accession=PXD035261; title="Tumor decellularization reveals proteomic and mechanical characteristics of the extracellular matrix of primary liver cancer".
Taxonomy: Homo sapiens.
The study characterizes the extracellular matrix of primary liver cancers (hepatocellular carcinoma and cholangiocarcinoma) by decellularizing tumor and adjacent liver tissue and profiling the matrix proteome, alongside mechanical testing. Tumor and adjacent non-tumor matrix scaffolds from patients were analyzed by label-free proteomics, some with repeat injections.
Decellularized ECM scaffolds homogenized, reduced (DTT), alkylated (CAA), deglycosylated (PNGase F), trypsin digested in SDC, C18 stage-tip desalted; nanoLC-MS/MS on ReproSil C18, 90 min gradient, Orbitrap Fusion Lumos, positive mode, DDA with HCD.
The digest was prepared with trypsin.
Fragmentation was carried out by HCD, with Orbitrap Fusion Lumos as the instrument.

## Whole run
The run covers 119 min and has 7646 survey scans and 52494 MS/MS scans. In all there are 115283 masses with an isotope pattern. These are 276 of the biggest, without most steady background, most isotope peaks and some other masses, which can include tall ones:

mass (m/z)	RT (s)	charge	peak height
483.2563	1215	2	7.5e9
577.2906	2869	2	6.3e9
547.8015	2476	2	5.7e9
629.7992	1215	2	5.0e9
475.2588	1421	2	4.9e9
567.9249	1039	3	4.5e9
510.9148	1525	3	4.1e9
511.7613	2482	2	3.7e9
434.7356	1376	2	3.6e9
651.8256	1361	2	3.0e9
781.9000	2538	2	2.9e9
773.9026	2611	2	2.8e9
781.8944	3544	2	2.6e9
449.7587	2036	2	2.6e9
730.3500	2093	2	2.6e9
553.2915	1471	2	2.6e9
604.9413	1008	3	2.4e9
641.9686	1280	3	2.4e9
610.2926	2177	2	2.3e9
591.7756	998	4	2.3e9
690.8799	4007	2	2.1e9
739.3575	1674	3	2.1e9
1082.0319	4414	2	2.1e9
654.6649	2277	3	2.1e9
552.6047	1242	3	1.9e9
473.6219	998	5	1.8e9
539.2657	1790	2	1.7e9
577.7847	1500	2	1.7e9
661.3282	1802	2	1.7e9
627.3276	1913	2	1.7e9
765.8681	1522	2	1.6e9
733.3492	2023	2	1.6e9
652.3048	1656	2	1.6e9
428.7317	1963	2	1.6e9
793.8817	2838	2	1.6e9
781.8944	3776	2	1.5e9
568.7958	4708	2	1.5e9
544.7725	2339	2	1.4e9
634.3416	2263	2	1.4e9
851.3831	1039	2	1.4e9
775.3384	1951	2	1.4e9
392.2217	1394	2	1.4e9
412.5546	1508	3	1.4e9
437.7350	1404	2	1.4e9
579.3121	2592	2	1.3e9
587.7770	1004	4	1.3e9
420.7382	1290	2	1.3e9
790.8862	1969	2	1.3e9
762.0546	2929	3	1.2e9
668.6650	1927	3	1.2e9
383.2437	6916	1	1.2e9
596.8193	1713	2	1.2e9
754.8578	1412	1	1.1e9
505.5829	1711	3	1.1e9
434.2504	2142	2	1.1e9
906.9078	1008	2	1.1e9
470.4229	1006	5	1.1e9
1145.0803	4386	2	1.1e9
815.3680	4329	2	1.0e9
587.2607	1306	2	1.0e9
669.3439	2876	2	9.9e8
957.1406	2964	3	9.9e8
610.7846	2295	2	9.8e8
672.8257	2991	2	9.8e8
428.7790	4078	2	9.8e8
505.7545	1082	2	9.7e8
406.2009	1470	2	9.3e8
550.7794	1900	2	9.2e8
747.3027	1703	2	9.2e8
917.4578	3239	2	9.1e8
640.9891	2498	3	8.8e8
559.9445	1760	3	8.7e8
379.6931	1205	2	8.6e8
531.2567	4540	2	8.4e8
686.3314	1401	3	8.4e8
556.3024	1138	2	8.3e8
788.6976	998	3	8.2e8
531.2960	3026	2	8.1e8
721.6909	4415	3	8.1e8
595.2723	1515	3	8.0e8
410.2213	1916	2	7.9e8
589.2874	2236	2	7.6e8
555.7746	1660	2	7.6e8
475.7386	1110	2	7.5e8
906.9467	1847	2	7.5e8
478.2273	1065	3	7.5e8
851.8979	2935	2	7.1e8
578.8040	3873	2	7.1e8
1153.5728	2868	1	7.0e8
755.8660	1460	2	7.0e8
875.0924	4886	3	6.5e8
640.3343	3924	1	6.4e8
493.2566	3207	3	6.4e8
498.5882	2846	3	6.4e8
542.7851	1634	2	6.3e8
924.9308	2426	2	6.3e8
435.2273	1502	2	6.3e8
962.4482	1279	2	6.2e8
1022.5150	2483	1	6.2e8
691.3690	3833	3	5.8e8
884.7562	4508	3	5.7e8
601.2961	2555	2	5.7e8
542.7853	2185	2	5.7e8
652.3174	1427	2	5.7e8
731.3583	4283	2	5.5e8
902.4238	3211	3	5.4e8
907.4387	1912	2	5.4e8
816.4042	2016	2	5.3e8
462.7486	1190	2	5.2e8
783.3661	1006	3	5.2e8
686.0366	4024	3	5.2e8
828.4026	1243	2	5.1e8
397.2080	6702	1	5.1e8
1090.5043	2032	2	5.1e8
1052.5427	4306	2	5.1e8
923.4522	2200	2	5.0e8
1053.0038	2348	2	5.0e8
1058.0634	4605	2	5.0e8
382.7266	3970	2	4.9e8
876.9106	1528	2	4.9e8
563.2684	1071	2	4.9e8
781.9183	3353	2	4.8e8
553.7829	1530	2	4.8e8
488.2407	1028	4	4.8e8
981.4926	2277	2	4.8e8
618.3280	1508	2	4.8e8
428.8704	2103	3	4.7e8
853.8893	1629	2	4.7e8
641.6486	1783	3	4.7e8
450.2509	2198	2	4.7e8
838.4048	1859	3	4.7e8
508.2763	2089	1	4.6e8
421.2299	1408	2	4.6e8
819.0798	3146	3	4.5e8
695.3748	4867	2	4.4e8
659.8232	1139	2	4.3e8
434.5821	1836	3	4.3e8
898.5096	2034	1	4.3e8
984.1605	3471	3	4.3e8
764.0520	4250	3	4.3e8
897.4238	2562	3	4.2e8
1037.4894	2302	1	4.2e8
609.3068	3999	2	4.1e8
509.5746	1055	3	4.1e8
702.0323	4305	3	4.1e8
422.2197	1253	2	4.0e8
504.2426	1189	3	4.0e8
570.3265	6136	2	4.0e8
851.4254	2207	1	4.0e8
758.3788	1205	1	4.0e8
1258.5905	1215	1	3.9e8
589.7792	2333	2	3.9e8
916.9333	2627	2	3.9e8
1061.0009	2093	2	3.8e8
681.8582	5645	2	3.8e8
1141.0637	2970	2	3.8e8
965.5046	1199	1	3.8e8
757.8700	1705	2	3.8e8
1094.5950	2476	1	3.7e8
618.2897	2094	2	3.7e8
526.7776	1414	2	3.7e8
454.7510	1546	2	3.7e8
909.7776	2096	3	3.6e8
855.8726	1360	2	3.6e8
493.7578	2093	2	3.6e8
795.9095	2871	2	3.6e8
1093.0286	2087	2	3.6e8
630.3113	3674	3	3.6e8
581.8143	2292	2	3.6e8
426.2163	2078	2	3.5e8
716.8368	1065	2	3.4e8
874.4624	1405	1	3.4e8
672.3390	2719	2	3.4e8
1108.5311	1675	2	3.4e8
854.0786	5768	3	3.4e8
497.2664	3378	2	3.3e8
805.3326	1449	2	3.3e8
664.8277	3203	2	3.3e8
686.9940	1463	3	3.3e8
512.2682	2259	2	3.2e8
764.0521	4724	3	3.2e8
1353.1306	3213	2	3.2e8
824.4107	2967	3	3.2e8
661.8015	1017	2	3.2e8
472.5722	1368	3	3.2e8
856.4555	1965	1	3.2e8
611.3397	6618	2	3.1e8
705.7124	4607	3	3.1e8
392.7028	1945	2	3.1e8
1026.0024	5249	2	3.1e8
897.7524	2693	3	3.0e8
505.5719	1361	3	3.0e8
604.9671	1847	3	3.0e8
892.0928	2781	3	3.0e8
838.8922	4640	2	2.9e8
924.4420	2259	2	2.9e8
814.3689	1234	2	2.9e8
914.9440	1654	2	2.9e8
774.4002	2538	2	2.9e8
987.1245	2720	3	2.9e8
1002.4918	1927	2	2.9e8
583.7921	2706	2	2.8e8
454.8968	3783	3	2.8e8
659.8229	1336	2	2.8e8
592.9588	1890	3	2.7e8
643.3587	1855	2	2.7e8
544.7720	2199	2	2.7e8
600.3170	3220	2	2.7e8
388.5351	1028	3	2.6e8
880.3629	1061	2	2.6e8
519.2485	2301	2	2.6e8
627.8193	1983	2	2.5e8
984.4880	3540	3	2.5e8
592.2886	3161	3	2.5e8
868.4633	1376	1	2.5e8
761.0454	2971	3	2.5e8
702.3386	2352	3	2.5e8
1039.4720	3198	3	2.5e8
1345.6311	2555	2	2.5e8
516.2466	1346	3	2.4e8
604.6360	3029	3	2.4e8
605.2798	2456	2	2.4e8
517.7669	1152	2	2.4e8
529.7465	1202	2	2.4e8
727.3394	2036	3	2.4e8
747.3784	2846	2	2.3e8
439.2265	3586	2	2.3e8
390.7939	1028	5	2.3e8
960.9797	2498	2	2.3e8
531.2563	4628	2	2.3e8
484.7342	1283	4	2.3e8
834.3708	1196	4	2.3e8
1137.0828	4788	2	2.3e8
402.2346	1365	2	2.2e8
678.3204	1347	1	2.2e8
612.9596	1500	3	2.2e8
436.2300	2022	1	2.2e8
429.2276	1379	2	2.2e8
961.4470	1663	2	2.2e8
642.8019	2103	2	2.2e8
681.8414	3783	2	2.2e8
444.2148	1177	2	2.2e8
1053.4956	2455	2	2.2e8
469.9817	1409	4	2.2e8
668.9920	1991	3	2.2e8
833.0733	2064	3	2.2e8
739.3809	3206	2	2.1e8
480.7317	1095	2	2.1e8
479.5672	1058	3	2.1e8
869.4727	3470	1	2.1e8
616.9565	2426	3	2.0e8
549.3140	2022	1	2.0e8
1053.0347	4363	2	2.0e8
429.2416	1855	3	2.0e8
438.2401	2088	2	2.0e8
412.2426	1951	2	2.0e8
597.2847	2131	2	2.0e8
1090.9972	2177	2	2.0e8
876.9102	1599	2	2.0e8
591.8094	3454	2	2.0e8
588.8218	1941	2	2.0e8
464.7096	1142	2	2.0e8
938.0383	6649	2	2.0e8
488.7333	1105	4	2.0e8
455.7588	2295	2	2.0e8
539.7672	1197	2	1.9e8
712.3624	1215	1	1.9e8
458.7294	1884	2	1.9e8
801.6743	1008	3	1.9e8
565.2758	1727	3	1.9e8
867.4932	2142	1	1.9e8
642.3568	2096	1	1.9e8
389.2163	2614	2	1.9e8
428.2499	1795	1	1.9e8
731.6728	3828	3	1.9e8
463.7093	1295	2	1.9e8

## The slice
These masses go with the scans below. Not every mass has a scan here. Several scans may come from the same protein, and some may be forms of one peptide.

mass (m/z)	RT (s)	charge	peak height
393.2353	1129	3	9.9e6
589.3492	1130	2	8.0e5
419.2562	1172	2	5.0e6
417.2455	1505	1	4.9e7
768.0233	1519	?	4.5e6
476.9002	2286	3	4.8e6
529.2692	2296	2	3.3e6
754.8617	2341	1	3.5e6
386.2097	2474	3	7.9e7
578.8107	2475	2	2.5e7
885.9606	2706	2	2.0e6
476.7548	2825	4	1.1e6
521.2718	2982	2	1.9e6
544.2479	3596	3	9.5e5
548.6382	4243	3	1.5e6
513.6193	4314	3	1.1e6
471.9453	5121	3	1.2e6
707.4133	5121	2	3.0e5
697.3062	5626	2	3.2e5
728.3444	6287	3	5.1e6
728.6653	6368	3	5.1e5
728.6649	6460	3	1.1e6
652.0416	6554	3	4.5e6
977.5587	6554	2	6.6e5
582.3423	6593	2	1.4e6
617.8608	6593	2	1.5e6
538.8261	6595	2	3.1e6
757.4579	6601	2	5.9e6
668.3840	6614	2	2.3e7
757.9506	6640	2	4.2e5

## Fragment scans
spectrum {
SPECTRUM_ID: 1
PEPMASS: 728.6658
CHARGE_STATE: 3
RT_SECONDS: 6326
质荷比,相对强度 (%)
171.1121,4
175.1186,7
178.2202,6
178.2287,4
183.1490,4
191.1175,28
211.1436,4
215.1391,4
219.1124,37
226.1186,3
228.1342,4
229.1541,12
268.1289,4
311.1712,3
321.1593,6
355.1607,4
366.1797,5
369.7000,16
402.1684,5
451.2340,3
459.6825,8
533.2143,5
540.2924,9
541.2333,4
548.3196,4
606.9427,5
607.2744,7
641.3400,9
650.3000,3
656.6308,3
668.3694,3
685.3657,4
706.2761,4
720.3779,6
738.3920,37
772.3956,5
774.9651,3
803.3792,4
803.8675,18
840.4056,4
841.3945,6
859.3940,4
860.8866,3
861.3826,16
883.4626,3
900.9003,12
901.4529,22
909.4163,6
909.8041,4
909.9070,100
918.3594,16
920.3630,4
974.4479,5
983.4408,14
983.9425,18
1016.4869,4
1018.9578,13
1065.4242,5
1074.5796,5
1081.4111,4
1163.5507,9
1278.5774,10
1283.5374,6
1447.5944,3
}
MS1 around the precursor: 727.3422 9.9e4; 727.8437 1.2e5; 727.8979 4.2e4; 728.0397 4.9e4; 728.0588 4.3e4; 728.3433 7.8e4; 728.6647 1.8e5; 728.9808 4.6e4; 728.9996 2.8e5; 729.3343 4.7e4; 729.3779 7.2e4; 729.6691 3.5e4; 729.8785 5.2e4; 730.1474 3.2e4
Peak assignments: {"909.9070": "y15^2", "219.1124": "b2", "738.3920": "y6", "191.1175": "a2", "901.4529": "y7", "803.8675": "y13^2", "983.9425": "y16^2 M+1", "369.7000": "y6^2", "861.3826": "y14^2", "983.4408": "y16^2", "1018.9578": "y17^2", "900.9003": "y15-H2O^2", "1278.5774": "y10", "1163.5507": "y9", "641.3400": "y5", "540.2924": "y4", "607.2744": "y15^3 M+1", "175.1186": "y1", "1283.5374": "b11", "720.3779": "y6-H2O", "606.9427": "y15^3", "366.1797": "b3", "1016.4869": "y8", "541.2333": "int PN(+0.98)GRN(+0.98)", "451.2340": "y7^2"}
Proposed peptide: FAFPN(+0.98)GRN(+0.98)DFDYPTFFAR
Match probability: 98%

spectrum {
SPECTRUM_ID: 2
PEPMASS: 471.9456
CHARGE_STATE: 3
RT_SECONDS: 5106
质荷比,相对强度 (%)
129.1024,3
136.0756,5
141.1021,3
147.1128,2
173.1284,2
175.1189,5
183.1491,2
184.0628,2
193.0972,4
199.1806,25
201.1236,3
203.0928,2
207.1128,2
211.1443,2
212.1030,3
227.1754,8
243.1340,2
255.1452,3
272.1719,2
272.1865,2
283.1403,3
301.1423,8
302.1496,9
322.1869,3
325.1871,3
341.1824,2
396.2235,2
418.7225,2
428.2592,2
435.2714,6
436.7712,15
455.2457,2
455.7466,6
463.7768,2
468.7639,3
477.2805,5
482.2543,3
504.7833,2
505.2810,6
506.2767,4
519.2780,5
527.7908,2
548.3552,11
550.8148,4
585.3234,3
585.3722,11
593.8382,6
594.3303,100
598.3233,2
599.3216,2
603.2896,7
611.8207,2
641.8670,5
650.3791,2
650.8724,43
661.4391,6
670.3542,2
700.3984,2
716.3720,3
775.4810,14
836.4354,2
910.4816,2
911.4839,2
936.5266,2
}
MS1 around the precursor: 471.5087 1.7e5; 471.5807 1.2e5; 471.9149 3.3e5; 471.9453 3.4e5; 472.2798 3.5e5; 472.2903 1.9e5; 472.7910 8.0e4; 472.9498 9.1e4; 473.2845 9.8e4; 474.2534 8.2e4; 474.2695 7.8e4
Peak assignments: {"594.3303": "y10^2", "650.8724": "y11^2", "199.1806": "a2", "585.3722": "y5", "227.1754": "b2", "641.8670": "y11-H2O^2", "175.1189": "y1", "477.2805": "y8^2", "550.8148": "y9^2", "468.7639": "y8-NH3^2", "585.3234": "y10-H2O^2", "201.1236": "int LS", "255.1452": "y2-NH3", "936.5266": "y8-NH3", "700.3984": "y6", "173.1284": "int LS-CO", "272.1719": "y2"}
Proposed peptide: ILSFPRN(+0.98)LLSPR
Match probability: 98%

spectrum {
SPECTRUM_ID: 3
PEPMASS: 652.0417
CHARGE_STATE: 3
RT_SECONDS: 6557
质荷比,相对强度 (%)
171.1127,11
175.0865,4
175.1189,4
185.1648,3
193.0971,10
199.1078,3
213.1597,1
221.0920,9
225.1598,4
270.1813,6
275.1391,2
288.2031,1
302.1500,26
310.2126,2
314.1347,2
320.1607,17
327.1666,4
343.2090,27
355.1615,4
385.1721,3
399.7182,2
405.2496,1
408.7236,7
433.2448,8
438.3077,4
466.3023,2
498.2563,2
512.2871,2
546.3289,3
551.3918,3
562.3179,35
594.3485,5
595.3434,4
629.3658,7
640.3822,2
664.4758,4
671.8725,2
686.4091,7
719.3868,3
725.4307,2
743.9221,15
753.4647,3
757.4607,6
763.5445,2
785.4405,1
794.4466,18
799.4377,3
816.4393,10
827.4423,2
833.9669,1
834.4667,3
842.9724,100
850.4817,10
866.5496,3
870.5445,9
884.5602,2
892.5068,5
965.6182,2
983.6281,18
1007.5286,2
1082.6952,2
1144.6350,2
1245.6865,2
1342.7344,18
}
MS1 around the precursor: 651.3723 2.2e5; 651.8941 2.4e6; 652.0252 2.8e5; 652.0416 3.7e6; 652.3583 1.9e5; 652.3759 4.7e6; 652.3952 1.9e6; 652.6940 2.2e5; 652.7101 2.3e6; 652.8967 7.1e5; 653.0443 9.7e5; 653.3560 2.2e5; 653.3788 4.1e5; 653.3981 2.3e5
Peak assignments: {"842.9724": "y15^2", "562.3179": "y15^3", "343.2090": "y3", "794.4466": "y14^2", "743.9221": "y13^2", "171.1127": "b2", "686.4091": "y12^2", "270.1813": "b3", "594.3485": "y10^2", "892.5068": "y16^2", "595.3434": "y16^3", "175.1189": "y1", "385.1721": "int PTN(+0.98)A", "185.1648": "int LV-CO", "199.1078": "int PT", "834.4667": "y15-NH3^2", "310.2126": "int LVP", "314.1347": "int PTN(+0.98)", "498.2563": "int PTN(+0.98)AI", "833.9669": "y15-H2O^2", "213.1597": "int LV", "785.4405": "y14-H2O^2"}
Proposed peptide: GLVPTN(+0.98)AIFITVLRDPAR
Match probability: 90%

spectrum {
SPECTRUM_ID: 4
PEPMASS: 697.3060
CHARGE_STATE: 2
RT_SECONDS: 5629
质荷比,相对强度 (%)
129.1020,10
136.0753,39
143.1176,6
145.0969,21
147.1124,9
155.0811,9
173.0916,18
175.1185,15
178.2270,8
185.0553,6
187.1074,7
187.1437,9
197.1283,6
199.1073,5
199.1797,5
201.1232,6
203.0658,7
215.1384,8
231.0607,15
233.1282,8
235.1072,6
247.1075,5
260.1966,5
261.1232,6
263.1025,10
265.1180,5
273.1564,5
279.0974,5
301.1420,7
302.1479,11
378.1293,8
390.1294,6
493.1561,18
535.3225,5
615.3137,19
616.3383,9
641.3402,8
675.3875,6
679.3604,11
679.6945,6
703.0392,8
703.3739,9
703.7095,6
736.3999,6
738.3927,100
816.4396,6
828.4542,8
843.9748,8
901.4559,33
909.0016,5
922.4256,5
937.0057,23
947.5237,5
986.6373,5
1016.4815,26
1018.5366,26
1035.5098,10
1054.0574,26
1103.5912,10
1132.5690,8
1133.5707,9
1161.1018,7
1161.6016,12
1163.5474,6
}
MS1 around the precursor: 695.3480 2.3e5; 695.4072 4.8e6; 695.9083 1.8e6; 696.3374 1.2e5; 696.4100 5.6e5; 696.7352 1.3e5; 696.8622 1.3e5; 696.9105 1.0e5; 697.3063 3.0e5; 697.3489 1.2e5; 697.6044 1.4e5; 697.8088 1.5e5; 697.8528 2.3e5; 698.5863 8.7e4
Compared with scan 1, the neutral mass is about 790.38 Da lighter. The peaks in common include scan 1's y1, y5, y6, y7, y8 and y9. Shifted by that mass: scan 1's b11 to 493.1561 (b4 here).
Peak assignments: {"738.3927": "y6", "136.0753": "imm(Y)", "901.4559": "y7", "1016.4815": "y8", "493.1561": "b4", "175.1185": "y1", "231.0607": "b2", "378.1293": "b3", "641.3402": "y5", "203.0658": "a2", "1163.5474": "y9"}
Proposed peptide: N(+0.98)DFDYPTFFAR
Match probability: 98%

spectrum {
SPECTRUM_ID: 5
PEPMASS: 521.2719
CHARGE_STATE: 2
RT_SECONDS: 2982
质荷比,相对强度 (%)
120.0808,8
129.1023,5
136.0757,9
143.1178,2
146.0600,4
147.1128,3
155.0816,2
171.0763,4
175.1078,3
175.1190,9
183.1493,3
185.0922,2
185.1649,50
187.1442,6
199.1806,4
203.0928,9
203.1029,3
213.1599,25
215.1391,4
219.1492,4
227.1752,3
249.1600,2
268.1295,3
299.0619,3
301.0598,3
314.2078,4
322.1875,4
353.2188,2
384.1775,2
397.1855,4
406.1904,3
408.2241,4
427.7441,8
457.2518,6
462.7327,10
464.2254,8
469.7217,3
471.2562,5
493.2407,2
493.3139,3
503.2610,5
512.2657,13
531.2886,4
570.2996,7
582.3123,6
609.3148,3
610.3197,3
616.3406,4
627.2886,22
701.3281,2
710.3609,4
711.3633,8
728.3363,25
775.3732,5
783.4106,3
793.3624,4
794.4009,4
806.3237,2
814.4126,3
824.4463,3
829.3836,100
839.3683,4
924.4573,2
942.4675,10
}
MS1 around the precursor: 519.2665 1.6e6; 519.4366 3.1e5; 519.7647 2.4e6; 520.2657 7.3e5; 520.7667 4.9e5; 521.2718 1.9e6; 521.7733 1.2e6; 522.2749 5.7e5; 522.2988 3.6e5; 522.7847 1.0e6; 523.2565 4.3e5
Peak assignments: {"829.3836": "y6", "185.1649": "a2", "728.3363": "y5", "213.1599": "b2", "627.2886": "y4", "512.2657": "precursor-H2O^2", "942.4675": "y7", "462.7327": "y7-H2O^2", "136.0757": "imm(Y)", "175.1190": "y1", "464.2254": "y3", "187.1442": "int LT-CO", "215.1391": "int LT", "314.2078": "b3", "406.1904": "y6-H2O^2", "175.1078": "int TT-CO", "203.1029": "int TT", "924.4573": "y7-H2O", "185.0922": "int TT-H2O"}
Proposed peptide: VLTTYSW(+15.99)R
Match probability: 75%

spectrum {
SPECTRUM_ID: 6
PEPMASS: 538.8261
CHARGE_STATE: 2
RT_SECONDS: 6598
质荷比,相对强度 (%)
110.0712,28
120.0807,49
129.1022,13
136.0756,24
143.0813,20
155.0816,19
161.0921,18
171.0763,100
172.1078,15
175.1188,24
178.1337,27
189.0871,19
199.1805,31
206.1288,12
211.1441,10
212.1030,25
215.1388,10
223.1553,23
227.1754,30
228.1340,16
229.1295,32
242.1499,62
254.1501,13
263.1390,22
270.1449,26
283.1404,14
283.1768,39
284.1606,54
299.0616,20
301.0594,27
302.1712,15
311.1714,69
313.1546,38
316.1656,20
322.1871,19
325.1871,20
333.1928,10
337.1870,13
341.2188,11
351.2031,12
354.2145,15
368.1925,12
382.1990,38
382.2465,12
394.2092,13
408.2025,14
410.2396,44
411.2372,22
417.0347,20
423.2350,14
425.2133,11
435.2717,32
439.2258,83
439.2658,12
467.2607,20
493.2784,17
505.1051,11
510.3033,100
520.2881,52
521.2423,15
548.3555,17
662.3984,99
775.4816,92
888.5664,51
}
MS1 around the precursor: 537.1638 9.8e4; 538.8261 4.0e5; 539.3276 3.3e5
Peak assignments: {"171.0763": "b2-H2O", "662.3984": "y5", "775.4816": "y6", "284.1606": "b3-H2O", "888.5664": "y7", "120.0807": "imm(F)", "435.2717": "y3", "175.1188": "y1", "189.0871": "b2", "322.1871": "y2", "161.0921": "a2", "548.3555": "y4", "302.1712": "b3", "341.2188": "int LLN"}
Proposed peptide: STLLNILFR
Match probability: 99%

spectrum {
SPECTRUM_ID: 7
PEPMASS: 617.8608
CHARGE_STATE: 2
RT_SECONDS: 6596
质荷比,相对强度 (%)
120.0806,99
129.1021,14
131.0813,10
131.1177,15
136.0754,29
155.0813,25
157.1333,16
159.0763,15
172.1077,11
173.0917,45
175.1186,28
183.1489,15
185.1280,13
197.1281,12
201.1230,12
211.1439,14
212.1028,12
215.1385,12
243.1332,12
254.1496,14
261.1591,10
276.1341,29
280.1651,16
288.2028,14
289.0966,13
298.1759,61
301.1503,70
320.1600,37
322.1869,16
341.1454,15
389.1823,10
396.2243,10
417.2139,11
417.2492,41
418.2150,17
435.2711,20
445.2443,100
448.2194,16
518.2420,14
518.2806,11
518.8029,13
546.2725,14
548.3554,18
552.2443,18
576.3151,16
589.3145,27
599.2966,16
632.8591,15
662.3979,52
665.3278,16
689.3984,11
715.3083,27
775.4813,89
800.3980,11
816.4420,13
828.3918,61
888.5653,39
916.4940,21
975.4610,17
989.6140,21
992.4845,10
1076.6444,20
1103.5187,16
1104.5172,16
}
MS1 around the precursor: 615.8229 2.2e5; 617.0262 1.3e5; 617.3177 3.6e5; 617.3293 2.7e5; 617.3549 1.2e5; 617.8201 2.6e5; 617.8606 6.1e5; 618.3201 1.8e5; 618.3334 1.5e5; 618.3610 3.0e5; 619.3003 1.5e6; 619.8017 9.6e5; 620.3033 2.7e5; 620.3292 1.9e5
Compared with scan 6, the neutral mass is about 158.07 Da heavier. The two peak together, so the shorter may have broken off the longer in the ion source. Shared peaks include scan 6's y1, y2, y3, y4, y5, y6 and y7.
Peak assignments: {"120.0806": "imm(F)", "775.4813": "y6", "662.3979": "y5", "888.5653": "y7", "175.1186": "y1", "989.6140": "y8", "1076.6444": "y9", "435.2711": "y3", "548.3554": "y4", "322.1869": "y2", "159.0763": "b2", "131.0813": "a2"}
Proposed peptide: ASSTLLNILFR
Match probability: 99%

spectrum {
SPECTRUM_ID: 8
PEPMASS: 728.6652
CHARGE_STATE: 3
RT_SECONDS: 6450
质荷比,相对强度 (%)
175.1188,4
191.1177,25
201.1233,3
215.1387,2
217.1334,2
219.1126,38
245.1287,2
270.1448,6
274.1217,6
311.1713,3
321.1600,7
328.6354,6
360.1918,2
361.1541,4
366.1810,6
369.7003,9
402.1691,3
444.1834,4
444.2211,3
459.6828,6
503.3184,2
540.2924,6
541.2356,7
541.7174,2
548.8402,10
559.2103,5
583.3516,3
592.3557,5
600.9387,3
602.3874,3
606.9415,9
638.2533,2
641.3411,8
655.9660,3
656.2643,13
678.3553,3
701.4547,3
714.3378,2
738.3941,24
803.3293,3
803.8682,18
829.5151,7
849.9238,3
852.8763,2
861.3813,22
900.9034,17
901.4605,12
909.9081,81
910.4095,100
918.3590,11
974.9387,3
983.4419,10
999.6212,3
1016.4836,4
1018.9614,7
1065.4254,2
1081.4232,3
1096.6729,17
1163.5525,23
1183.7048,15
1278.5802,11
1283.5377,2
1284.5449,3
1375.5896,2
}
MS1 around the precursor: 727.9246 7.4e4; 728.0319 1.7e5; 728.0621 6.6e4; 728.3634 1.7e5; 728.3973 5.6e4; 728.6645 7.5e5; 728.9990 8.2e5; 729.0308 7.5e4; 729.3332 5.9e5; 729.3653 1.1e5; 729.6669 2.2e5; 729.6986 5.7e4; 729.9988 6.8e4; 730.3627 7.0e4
Same precursor as scan 1, but 2 min later. The peaks in common include scan 1's y9, y10, y13^2, y14^2, y15^2, y15^3, y16^2 and y17^2.
Peak assignments: {"910.4095": "y15^2 M+1", "909.9081": "y15^2", "219.1126": "b2", "191.1177": "a2", "738.3941": "y6", "1163.5525": "y9", "861.3813": "y14^2", "803.8682": "y13^2", "900.9034": "y15-H2O^2", "656.2643": "int PN(+0.98)GRN(+0.98)D", "901.4605": "y7", "1278.5802": "y10", "983.4419": "y16^2", "369.7003": "y6^2", "606.9415": "y15^3", "641.3411": "y5", "541.2356": "int PN(+0.98)GRN(+0.98)", "1018.9614": "y17^2", "366.1810": "b3", "540.2924": "y4", "444.1834": "int N(+0.98)GRN(+0.98)", "1016.4836": "y8", "175.1188": "y1", "655.9660": "y16^3", "1284.5449": "b11 M+1", "1283.5377": "b11", "1375.5896": "y11-H2O", "245.1287": "int FP", "217.1334": "int FP-CO", "852.8763": "y14-NH3^2"}
Proposed peptide: FAFPN(+0.98)GRN(+0.98)DFDYPTFFAR
Match probability: 99%

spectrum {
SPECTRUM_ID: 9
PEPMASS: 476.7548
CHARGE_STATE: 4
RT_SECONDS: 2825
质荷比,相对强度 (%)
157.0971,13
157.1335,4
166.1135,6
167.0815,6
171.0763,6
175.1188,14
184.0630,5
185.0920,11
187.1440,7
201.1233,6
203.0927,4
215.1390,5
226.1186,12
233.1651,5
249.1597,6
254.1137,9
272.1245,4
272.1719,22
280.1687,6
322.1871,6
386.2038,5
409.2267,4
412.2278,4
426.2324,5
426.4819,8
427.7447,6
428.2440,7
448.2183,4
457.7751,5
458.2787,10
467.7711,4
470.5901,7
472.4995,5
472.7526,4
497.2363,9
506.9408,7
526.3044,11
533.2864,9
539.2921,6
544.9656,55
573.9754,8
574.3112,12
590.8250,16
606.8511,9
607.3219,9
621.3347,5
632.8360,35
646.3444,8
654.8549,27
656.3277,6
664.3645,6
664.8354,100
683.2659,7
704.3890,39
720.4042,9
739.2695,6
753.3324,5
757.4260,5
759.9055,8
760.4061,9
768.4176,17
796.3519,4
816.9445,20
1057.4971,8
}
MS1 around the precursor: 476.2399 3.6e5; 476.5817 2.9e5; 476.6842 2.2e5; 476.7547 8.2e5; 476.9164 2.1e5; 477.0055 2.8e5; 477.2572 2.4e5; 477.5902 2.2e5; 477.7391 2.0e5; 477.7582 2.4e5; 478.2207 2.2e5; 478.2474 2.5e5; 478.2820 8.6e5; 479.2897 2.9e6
Peak assignments: {"544.9656": "y13^3", "704.3890": "y11^2", "654.8549": "y10^2", "816.9445": "y13^2", "768.4176": "y12^2", "590.8250": "y9^2", "175.1188": "y1", "157.0971": "a2", "574.3112": "y14^3 M+1", "226.1186": "int PQ", "185.0920": "b2", "526.3044": "y8^2", "760.4061": "y12-NH3^2 M+1", "254.1137": "b3-H2O", "497.2363": "b5", "573.9754": "y14^3", "759.9055": "y12-NH3^2", "646.3444": "y10-NH3^2", "167.0815": "b2-H2O", "280.1687": "y4^2", "166.1135": "y2^2", "457.7751": "y7^2", "472.4995": "precursor-NH3^4", "272.1245": "b3", "472.7526": "precursor-NH3^4 M+1"}
Proposed peptide: PSSPQVQEHILEVERR
Match probability: 99%

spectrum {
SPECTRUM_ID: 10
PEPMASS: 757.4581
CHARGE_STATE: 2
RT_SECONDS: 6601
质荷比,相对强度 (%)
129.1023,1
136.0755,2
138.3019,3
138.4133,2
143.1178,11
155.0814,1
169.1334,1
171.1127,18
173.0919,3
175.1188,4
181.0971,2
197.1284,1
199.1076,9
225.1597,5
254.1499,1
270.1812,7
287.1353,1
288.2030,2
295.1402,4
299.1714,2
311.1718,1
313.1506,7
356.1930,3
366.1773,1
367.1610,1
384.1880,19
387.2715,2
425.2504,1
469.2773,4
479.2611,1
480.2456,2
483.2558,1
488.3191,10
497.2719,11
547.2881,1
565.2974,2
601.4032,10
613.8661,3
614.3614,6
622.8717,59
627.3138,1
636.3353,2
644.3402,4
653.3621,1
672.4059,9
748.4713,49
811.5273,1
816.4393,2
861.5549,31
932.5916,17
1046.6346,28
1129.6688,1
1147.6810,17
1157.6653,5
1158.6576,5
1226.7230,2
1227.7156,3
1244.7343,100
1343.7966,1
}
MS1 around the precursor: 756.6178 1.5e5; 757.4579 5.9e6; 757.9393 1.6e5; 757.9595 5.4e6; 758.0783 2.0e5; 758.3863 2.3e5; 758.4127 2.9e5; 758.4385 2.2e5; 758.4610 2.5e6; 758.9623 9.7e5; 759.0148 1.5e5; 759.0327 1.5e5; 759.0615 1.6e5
Compared with scan 3, the neutral mass is about 440.20 Da lighter. The peaks in common include scan 3's b2, b3 and y1. Moved by the same mass, divided by the ion's charge: that scan's y15^2 to 622.8717 (y11^2 here), y16^2 to 672.4059 (y12^2 here).
Peak assignments: {"1244.7343": "y11", "622.8717": "y11^2", "748.4713": "y6", "861.5549": "y7", "1046.6346": "y9", "384.1880": "int PTNA", "171.1127": "b2", "932.5916": "y8", "1147.6810": "y10", "143.1178": "a2", "497.2719": "int PTNAI", "601.4032": "y5", "488.3191": "y4", "672.4059": "y12^2", "199.1076": "int PT", "313.1506": "int PTN", "270.1812": "b3", "614.3614": "y11-NH3^2", "644.3402": "int PTNAIF", "295.1402": "int PTN-H2O", "175.1188": "y1", "613.8661": "y11-H2O^2", "1227.7156": "y11-NH3", "387.2715": "y3", "288.2030": "y2", "181.0971": "int PT-H2O", "1226.7230": "b12", "636.3353": "b7-NH3", "299.1714": "int NAI", "565.2974": "b6-NH3", "1129.6688": "y10-H2O", "1343.7966": "y12", "287.1353": "int TNA", "653.3621": "b7", "169.1334": "int VP-CO", "197.1284": "int VP"}
Proposed peptide: GLVPTNAIFITVLR
Match probability: 99%

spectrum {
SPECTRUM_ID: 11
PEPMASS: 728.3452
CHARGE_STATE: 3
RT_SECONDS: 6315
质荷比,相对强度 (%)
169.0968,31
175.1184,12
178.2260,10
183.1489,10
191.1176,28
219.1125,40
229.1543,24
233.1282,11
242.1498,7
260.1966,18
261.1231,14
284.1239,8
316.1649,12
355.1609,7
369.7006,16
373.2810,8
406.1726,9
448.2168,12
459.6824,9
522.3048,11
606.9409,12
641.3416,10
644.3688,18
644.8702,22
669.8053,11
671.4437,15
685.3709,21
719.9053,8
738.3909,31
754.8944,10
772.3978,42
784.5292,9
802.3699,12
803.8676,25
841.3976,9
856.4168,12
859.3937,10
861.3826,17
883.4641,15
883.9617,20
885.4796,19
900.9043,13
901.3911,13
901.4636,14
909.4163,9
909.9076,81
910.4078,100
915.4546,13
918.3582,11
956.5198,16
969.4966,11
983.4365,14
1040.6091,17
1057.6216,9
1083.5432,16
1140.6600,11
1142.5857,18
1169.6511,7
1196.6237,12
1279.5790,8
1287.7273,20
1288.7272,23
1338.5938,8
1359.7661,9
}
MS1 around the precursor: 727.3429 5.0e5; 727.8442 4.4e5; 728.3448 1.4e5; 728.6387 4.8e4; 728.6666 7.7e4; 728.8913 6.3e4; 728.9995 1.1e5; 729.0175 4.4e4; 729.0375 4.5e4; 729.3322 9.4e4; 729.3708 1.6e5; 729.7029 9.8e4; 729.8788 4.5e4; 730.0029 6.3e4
Peak assignments: {"772.3978": "b7-H2O", "219.1125": "b2", "738.3909": "y6", "191.1176": "a2", "369.7006": "y6^2", "901.4636": "y7", "175.1184": "y1", "641.3416": "y5"}
Proposed peptide: FAFPNGRNDFDYPTFFAR via the M+1 peak
Match probability: 45%
Runners-up: FAFPNGRN(+0.98)DFDYPTFFAR [30%]
Either deamidation, or the instrument picked a heavier isotope.

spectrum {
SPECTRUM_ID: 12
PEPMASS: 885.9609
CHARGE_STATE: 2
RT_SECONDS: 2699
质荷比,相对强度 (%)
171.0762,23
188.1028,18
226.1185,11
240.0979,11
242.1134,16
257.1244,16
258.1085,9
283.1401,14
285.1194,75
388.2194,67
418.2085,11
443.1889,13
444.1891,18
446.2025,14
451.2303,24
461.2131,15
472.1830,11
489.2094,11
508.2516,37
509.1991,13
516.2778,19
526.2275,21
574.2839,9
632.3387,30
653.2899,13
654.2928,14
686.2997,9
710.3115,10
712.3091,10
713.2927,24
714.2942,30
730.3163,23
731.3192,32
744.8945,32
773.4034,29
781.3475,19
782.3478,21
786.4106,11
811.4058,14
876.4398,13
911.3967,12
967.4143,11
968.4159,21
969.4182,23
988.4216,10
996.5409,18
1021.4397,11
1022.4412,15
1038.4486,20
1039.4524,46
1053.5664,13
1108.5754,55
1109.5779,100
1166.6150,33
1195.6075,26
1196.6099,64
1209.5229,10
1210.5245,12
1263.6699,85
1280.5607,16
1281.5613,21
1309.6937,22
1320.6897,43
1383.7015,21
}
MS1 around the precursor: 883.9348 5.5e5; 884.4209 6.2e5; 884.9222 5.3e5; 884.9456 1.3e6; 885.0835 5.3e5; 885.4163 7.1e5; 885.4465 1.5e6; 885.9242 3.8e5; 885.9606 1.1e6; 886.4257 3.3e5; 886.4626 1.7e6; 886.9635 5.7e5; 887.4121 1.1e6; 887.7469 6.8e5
Peak assignments: none
Proposed peptide: not identified

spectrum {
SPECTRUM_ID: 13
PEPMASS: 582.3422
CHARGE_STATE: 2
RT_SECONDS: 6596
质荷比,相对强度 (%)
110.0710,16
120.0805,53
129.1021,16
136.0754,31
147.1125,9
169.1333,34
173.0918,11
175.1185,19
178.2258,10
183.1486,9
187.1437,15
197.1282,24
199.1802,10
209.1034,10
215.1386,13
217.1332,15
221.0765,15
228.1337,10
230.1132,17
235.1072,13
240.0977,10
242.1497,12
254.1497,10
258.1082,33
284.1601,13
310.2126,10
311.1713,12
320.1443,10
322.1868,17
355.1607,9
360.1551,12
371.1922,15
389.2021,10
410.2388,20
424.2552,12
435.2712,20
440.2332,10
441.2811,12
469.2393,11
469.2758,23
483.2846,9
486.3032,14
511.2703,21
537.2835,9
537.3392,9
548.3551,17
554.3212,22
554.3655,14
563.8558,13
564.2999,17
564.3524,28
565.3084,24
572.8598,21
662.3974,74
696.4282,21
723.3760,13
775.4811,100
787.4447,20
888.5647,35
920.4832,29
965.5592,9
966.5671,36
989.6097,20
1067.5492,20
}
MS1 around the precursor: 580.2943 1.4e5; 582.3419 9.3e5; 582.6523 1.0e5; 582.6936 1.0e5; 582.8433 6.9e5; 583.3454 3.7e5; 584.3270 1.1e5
Compared with scan 7, the neutral mass is about 71.04 Da lighter. The two peak together, so the shorter may have broken off the longer in the ion source. Shared peaks include that scan's y1, y2, y3, y4, y5, y6, y7 and y8.
Peak assignments: {"775.4811": "y6", "662.3974": "y5", "120.0805": "imm(F)", "888.5647": "y7", "258.1082": "b3-H2O", "435.2712": "y3", "989.6097": "y8", "175.1185": "y1", "548.3551": "y4", "322.1868": "y2", "371.1922": "b4-H2O", "486.3032": "y8-H2O^2", "389.2021": "b4"}
Proposed peptide: SSTLLNILFR
Match probability: 99%

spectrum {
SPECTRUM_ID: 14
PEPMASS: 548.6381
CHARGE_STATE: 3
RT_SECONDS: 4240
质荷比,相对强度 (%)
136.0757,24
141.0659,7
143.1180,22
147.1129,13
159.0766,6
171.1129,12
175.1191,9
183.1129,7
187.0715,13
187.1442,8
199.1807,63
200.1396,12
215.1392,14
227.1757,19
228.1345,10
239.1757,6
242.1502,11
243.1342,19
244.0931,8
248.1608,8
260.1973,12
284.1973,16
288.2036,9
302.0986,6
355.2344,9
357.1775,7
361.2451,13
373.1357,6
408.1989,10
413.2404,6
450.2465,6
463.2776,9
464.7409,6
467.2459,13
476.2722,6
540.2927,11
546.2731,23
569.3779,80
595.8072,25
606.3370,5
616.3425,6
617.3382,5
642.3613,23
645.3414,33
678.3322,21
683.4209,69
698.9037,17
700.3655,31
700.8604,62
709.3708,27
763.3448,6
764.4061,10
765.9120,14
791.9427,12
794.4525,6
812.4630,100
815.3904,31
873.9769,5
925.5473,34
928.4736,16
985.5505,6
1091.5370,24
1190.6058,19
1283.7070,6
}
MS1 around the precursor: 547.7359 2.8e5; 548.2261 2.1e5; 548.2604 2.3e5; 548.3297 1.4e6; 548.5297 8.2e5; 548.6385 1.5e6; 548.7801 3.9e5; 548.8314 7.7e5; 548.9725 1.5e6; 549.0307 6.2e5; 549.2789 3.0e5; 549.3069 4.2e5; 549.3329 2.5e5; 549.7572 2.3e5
Peak assignments: {"199.1807": "a2", "700.8604": "y12-NH3^2", "645.3414": "y11^2", "815.3904": "y7", "700.3655": "y12-H2O^2", "709.3708": "y12^2", "595.8072": "y10^2", "136.0757": "imm(Y)", "1091.5370": "y9", "546.2731": "y9^2", "678.3322": "y6", "227.1757": "b2", "1190.6058": "y10", "928.4736": "y8", "765.9120": "y13^2", "215.1392": "int IT", "147.1129": "y1", "361.2451": "y3", "200.1396": "int QV-CO", "242.1502": "int LQ", "228.1345": "int QV", "408.1989": "y7^2", "355.2344": "b3", "187.1442": "int IT-CO", "248.1608": "y2", "476.2722": "y4", "464.7409": "y8^2"}
Proposed peptide: LLQVVYLHSN(+0.98)N(+0.98)ITK
Match probability: 98%

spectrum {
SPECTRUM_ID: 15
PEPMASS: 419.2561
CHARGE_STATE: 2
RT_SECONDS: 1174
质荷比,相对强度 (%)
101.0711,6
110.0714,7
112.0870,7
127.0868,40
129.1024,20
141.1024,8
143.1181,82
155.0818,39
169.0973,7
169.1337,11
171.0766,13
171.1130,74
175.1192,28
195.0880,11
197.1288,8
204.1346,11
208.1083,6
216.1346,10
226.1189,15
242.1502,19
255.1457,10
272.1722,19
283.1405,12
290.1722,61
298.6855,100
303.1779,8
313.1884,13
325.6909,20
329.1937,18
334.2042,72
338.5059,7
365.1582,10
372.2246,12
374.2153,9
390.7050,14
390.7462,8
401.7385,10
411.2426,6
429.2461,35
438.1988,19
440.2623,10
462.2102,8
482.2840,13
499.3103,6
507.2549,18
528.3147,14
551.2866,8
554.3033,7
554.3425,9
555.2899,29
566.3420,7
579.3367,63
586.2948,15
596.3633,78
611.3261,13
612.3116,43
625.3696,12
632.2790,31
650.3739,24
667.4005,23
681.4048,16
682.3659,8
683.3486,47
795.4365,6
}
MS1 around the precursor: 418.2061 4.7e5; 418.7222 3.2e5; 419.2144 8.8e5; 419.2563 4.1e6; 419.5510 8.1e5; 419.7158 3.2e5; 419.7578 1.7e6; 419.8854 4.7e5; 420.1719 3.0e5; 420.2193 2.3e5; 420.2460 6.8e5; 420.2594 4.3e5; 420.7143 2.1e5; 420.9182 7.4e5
Peak assignments: {"298.6855": "y5^2", "143.1181": "a2", "596.3633": "y5", "171.1130": "b2", "334.2042": "y6^2", "579.3367": "y5-NH3", "290.1722": "y5-NH3^2", "175.1192": "y1", "650.3739": "y6-NH3", "667.4005": "y6", "325.6909": "y6-NH3^2", "272.1722": "y2", "242.1502": "b3", "482.2840": "y4-NH3", "255.1457": "y2-NH3", "390.7462": "y7^2", "141.1024": "int AP-CO", "566.3420": "b6", "169.0973": "int AP", "112.0870": "imm(R-NH3)", "499.3103": "y4", "411.2426": "y3-NH3"}
Proposed peptide: GLAPARPR
Match probability: 99%

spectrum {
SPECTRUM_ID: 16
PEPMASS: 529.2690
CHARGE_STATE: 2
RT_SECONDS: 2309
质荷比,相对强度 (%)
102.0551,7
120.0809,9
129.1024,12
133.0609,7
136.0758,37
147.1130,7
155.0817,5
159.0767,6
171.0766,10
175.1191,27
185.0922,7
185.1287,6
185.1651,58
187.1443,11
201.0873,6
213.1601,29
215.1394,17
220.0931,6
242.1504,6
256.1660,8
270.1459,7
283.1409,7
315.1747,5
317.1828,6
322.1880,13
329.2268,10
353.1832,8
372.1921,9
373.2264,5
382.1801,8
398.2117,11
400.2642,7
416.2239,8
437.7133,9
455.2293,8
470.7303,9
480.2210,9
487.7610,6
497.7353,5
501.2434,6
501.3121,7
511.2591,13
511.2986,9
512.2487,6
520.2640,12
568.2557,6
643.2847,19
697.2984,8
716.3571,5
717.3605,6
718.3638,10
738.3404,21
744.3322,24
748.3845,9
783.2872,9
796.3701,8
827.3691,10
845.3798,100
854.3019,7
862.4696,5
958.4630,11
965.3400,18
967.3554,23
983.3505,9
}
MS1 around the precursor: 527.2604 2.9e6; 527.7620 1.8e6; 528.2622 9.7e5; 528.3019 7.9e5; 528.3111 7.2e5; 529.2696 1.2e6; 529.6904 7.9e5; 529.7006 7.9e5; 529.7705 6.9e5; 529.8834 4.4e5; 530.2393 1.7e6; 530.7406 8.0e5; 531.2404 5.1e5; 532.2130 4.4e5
Peak assignments: {"845.3798": "y6", "185.1651": "a2", "136.0758": "imm(Y)", "213.1601": "b2", "175.1191": "y1", "744.3322": "y5", "643.2847": "y4", "215.1394": "int LT", "520.2640": "precursor-H2O^2", "958.4630": "y7", "187.1443": "int LT-CO", "827.3691": "y6-H2O", "480.2210": "y3", "470.7303": "y7-H2O^2"}
Proposed peptide: VLTTYSW(+31.99)R
Match probability: 90%

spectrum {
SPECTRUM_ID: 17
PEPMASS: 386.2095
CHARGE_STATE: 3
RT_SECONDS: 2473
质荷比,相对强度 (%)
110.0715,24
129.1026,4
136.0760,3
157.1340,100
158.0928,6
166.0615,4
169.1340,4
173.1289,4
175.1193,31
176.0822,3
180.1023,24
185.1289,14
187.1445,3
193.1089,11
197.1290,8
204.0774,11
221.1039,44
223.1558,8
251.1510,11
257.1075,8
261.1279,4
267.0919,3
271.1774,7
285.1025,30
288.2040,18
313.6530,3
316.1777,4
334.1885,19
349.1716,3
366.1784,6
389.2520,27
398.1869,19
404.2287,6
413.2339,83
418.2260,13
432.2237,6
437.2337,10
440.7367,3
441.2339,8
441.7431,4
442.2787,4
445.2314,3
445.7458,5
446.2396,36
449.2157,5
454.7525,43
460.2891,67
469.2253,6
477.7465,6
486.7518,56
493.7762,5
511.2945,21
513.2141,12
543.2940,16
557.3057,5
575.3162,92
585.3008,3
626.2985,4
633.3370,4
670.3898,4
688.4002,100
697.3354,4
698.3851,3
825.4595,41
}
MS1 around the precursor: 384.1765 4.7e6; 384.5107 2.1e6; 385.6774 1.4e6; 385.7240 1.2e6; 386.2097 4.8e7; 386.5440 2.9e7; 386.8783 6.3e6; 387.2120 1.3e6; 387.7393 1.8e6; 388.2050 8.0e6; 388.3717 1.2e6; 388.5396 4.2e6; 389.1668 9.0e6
Peak assignments: {"157.1340": "a2", "688.4002": "y6", "575.3162": "y5", "413.2339": "y7^2", "460.2891": "y4", "486.7518": "y8^2", "454.7525": "y8-CH4SO^2", "825.4595": "y7", "175.1193": "y1", "285.1025": "int M(+15.99)H", "389.2520": "y3", "110.0715": "imm(H)", "511.2945": "y9-CH4SO^2", "398.1869": "int LM(+15.99)H", "288.2040": "y2", "543.2940": "y9^2", "185.1289": "b2", "513.2141": "int M(+15.99)HLN(+0.98)", "251.1510": "int HL", "257.1075": "int M(+15.99)H-CO", "223.1558": "int HL-CO", "271.1774": "y2-NH3", "477.7465": "y8-H2O^2", "404.2287": "y7-H2O^2", "366.1784": "int HLN(+0.98)", "469.2253": "b4", "158.0928": "y1-NH3", "557.3057": "y5-H2O", "697.3354": "b6", "670.3898": "y6-H2O", "442.2787": "y4-H2O", "261.1279": "int LM(+15.99)", "633.3370": "b6-CH4SO", "349.1716": "b6^2"}
Proposed peptide: ALM(+15.99)HLN(+0.98)ATLR
Match probability: 99%

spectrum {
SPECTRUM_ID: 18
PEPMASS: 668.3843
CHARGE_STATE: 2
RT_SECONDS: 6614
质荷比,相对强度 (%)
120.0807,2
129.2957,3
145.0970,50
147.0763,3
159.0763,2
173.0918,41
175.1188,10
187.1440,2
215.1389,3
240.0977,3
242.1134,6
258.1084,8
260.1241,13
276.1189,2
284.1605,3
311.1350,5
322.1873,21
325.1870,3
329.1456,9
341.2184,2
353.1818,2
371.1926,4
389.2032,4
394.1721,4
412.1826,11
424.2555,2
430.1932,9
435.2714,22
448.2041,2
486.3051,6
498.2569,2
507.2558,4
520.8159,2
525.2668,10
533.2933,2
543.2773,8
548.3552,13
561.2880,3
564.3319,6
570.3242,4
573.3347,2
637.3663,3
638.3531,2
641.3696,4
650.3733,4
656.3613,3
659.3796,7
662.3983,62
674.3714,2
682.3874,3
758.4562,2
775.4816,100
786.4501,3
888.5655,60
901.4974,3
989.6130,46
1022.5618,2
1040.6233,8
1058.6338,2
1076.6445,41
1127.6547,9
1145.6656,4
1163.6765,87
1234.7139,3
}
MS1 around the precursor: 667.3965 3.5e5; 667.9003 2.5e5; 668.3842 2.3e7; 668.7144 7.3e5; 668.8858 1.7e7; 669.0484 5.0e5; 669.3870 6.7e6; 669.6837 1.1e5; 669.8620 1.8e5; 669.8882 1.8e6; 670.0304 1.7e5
Relative to scan 7, this peptide measures about 101.05 Da heavier. Shared peaks include scan 7's y2, y3, y4, y5, y6, y7, y8 and y9. Moved by the same mass: that scan's b2 to 260.1241 (b3 here).
Peak assignments: {"775.4816": "y6", "1163.6765": "y10", "662.3983": "y5", "888.5655": "y7", "145.0970": "a2", "989.6130": "y8", "1076.6445": "y9", "173.0918": "b2", "435.2714": "y3", "322.1873": "y2", "548.3552": "y4", "260.1241": "b3", "175.1188": "y1", "430.1932": "b5-H2O", "329.1456": "b4-H2O", "543.2773": "b6-H2O", "258.1084": "int SST-H2O", "659.3796": "precursor-H2O^2", "486.3051": "y8-H2O^2", "242.1134": "b3-H2O", "1145.6656": "y10-H2O", "389.2032": "int SSTL", "561.2880": "b6", "656.3613": "b7-H2O", "901.4974": "b9", "1234.7139": "y11", "215.1389": "int TL", "533.2933": "a6", "448.2041": "b5", "187.1440": "int TL-CO", "674.3714": "b7", "341.2184": "int LLN", "758.4562": "y6-NH3", "276.1189": "int SST", "573.3347": "y10-H2O^2", "1058.6338": "y9-H2O", "120.0807": "imm(F)", "159.0763": "int AS"}
Proposed peptide: TASSTLLNILFR
Match probability: 99%

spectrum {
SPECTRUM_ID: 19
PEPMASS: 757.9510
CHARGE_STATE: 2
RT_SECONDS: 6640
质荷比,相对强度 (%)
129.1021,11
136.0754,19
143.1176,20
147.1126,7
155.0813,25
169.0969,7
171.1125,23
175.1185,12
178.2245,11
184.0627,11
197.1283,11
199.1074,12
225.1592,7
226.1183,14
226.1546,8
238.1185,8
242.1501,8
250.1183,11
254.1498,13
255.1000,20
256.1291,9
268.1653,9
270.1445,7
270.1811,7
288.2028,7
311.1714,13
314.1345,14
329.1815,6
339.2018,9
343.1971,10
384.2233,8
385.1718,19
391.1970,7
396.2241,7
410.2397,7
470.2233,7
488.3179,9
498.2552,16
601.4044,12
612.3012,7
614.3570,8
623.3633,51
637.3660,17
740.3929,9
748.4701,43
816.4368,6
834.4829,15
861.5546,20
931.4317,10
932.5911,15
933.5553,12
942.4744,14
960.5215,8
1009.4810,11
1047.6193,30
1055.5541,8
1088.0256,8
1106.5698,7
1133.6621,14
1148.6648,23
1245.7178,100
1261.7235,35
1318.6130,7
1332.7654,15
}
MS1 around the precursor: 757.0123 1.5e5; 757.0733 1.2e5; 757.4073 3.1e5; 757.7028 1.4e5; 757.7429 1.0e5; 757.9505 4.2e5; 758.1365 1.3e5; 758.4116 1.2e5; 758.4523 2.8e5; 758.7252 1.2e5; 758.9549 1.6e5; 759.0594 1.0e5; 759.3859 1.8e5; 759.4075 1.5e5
Against scan 10, this peptide measures about 0.99 Da heavier. Recurring here: that scan's b3, y1, y2, y4, y5, y6, y7 and y8. Shifted by that mass, divided by the ion's charge: scan 10's y9 to 1047.6193, y10 to 1148.6648, y11 to 1245.7178, y11^2 to 623.3633.
Peak assignments: {"1245.7178": "y11", "623.3633": "y11^2", "748.4701": "y6", "1047.6193": "y9", "171.1125": "b2", "1148.6648": "y10", "861.5546": "y7", "143.1176": "a2", "385.1718": "int PTN(+0.98)A", "498.2552": "int PTN(+0.98)AI", "932.5911": "y8", "314.1345": "int PTN(+0.98)", "175.1185": "y1", "199.1074": "int PT", "601.4044": "y5", "197.1283": "int VP", "488.3179": "y4", "614.3570": "y11-H2O^2", "288.2028": "y2", "270.1811": "b3"}
Proposed peptide: GLVPTN(+0.98)AIFITVLR
Match probability: 99%

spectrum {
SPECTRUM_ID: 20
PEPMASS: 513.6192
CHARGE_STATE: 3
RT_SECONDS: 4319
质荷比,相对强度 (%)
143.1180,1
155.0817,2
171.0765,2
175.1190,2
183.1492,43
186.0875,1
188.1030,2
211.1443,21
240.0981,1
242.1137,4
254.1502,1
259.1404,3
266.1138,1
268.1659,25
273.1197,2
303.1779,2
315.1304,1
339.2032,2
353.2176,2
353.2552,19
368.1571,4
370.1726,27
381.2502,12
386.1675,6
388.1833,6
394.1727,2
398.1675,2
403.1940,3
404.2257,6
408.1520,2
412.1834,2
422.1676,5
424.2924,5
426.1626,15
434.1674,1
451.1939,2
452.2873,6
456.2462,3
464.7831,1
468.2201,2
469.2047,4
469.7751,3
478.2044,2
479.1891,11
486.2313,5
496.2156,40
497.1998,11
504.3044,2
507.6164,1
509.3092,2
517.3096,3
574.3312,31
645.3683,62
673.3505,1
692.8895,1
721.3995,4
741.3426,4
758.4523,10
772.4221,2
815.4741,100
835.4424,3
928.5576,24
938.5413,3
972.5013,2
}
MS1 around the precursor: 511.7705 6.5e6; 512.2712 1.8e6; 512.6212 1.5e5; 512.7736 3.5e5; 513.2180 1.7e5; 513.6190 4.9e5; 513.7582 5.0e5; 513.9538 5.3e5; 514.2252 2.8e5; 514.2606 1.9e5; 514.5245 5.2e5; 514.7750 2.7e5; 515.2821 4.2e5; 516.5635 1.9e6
Peak assignments: {"721.3995": "y13^2", "242.1137": "b3", "835.4424": "y7", "175.1190": "y1", "155.0817": "b2", "972.5013": "y8", "507.6164": "precursor-H2O^3", "692.8895": "y12^2"}
Proposed peptide: PGSLLVHSFQQLGR
Match probability: 35%

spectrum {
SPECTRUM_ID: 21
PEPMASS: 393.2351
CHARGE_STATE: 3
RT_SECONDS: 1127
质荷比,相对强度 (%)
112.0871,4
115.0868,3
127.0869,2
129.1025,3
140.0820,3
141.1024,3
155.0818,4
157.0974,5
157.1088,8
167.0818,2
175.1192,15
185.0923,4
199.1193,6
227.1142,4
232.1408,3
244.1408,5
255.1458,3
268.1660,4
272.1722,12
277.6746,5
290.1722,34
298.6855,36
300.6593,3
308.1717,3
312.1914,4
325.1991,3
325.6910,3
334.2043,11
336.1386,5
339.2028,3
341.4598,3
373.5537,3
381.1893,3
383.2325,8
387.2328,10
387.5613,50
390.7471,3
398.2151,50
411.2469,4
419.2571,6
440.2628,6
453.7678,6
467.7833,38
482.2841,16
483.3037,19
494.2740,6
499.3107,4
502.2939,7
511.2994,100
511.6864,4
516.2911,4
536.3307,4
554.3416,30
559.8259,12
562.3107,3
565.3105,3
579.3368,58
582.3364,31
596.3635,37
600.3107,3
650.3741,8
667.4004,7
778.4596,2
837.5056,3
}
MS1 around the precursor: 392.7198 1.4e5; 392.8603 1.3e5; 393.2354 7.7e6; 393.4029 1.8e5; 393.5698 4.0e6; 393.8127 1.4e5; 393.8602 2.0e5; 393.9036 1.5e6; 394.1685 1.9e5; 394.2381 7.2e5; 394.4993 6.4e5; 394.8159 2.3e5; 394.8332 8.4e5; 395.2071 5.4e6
Against scan 15, this peptide measures about 340.19 Da heavier. Shared peaks include that scan's y1, y2, y4, y5, y5^2, y6, y6^2 and y7^2. Moved by the same mass: that scan's b2 to 511.2994 (b5 here), b3 to 582.3364 (b6 here).
Peak assignments: {"511.2994": "b5", "579.3368": "y5-NH3", "398.2151": "b4", "387.5613": "precursor-NH3^3", "467.7833": "y9^2", "596.3635": "y5", "298.6855": "y5^2", "290.1722": "y5-NH3^2", "582.3364": "b6", "554.3416": "a6", "483.3037": "a5", "482.2841": "y4-NH3", "175.1192": "y1", "272.1722": "y2", "334.2043": "y6^2", "387.2328": "precursor-H2O^3", "650.3741": "y6-NH3", "157.1088": "y1-H2O", "667.4004": "y6", "502.2939": "b10^2", "453.7678": "b9^2", "419.2571": "y8^2", "494.2740": "b5-NH3", "157.0974": "int SP-CO", "244.1408": "b2", "227.1142": "b2-NH3", "268.1660": "int PGL", "499.3107": "y4", "155.0818": "int PG", "185.0923": "int SP", "112.0871": "imm(R-NH3)", "312.1914": "y9^3", "411.2469": "y3-NH3", "325.6910": "y6-NH3^2", "565.3105": "b6-NH3", "837.5056": "y8", "381.1893": "b4-NH3", "339.2028": "int PGLA", "390.7471": "y7^2", "255.1458": "y2-NH3", "325.1991": "int PAR", "167.0818": "int SP-H2O", "127.0869": "int PG-CO"}
Proposed peptide: RSPGLAPARPR
Match probability: 99%

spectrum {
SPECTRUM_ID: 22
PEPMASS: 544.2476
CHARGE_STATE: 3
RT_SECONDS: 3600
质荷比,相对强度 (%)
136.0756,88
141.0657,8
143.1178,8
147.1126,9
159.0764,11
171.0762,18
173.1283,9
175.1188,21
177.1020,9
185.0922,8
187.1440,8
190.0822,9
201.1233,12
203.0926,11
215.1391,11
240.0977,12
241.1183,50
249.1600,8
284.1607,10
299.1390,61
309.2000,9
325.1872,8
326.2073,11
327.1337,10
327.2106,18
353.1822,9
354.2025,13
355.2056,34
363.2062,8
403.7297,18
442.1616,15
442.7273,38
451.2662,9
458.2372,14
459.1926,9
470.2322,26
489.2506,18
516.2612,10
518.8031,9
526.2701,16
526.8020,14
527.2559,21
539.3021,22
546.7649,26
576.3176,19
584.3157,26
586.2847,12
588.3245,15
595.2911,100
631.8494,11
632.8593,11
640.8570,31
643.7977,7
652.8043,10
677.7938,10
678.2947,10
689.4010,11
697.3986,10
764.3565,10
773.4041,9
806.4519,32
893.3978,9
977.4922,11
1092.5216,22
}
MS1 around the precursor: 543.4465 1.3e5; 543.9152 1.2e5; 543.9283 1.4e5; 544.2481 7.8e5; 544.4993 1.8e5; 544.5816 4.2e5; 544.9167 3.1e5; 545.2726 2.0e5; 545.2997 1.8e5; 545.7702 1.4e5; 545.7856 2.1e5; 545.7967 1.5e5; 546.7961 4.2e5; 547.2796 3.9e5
Peak assignments: {"595.2911": "y10^2", "136.0756": "imm(Y)", "299.1390": "a2", "546.7649": "y9^2", "1092.5216": "y9", "175.1188": "y1", "489.2506": "y8^2", "442.1616": "b3", "588.3245": "y4", "977.4922": "y8", "327.1337": "b2", "652.8043": "y11^2", "773.4041": "y6", "451.2662": "y3", "643.7977": "y11-H2O^2"}
Proposed peptide: YYDPN(+0.98)GFNAHYLR
Match probability: 99%

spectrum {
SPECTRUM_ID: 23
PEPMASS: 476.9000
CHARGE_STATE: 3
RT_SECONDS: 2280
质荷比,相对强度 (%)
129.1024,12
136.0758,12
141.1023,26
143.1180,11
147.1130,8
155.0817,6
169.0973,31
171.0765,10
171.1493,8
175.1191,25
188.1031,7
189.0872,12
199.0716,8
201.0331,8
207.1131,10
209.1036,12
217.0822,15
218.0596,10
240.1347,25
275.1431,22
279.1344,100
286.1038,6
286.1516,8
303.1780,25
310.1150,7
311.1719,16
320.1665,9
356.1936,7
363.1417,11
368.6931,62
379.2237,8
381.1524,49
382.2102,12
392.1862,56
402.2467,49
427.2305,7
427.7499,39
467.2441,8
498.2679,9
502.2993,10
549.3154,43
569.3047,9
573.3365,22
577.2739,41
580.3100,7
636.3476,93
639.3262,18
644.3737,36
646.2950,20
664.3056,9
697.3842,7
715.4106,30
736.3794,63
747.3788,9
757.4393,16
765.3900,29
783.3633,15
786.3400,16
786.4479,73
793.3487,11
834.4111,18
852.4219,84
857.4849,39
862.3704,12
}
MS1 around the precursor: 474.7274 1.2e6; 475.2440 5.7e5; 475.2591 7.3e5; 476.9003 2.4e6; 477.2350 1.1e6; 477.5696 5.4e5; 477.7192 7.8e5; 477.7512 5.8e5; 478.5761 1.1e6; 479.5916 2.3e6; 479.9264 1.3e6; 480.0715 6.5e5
Peak assignments: {"636.3476": "y5", "852.4219": "y7", "381.1524": "b4", "402.2467": "y3", "549.3154": "y4", "577.2739": "b6", "765.3900": "y6", "303.1780": "y2", "175.1191": "y1", "646.2950": "b7-H2O", "834.4111": "y7-H2O", "209.1036": "b2", "862.3704": "b9-H2O", "793.3487": "b8", "363.1417": "b4-H2O", "664.3056": "b7", "747.3788": "y6-H2O", "467.2441": "y8-H2O^2", "286.1516": "y2-NH3", "310.1150": "int HGD"}
Proposed peptide: AHGDPVSESFVQR
Match probability: 99%

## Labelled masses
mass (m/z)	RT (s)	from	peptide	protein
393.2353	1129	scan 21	RSPGLAPARPR	EGFL7
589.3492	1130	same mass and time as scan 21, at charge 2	RSPGLAPARPR	EGFL7
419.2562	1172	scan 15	GLAPARPR	EGFL7
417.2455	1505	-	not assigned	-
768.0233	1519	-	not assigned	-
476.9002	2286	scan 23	AHGDPVSESFVQR	EGFL7
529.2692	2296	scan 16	VLTTYSW(+31.99)R	MMP23B
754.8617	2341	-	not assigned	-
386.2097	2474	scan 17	ALM(+15.99)HLN(+0.98)ATLR	MMP23B
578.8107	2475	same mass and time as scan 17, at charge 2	ALM(+15.99)HLN(+0.98)ATLR	MMP23B
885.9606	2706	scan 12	not assigned	-
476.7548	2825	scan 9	PSSPQVQEHILEVERR	GAL3ST1
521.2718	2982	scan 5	VLTTYSW(+15.99)R (uncertain)	MMP23B, if the peptide is right
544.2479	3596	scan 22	YYDPN(+0.98)GFNAHYLR	GAL3ST1
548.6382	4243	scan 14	LLQVVYLHSN(+0.98)N(+0.98)ITK	BGN
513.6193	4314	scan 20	PGSLLVHSFQQLGR (only a guess)	EGFL7, if the peptide is right
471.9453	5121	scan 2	ILSFPRN(+0.98)LLSPR	MMP23B
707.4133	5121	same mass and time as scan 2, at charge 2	ILSFPRN(+0.98)LLSPR	MMP23B
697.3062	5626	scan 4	N(+0.98)DFDYPTFFAR	GAL3ST1
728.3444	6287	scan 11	FAFPNGRNDFDYPTFFAR via the M+1 peak (only a guess)	GAL3ST1, if the peptide is right
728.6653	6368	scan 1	FAFPN(+0.98)GRN(+0.98)DFDYPTFFAR	GAL3ST1
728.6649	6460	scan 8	FAFPN(+0.98)GRN(+0.98)DFDYPTFFAR	GAL3ST1
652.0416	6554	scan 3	GLVPTN(+0.98)AIFITVLRDPAR	GAL3ST1
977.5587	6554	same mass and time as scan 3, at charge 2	GLVPTN(+0.98)AIFITVLRDPAR	GAL3ST1
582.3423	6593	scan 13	SSTLLNILFR	GAL3ST1
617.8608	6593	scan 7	ASSTLLNILFR	GAL3ST1
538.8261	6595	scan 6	STLLNILFR	GAL3ST1
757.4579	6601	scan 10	GLVPTNAIFITVLR	GAL3ST1
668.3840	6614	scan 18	TASSTLLNILFR	GAL3ST1
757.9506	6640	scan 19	GLVPTN(+0.98)AIFITVLR	GAL3ST1

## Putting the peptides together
- Scans 1, 3, 4, 6, 7, 8, 9, 10, 13, 18, 19 and 22: 10 peptides of Galactosylceramide sulfotransferase (GAL3ST1, Q99999). These scans cover residues 86-97, 106-123, 151-168, 203-215 and 230-245 of its 423 residues. Scan 11 may belong here too.
- Scans 2, 16 and 17: 3 peptides of Matrix metalloproteinase-23 (MMP23B, O75900). These scans cover residues 97-108, 227-236 and 378-385 of its 390 residues. Scan 5 may belong here too.
- Scans 15, 21 and 23: 3 peptides of Epidermal growth factor-like protein 7 (EGFL7, Q9UHF1). These scans cover residues 35-47 and 75-85 of its 273 residues. Scan 20 may belong here too.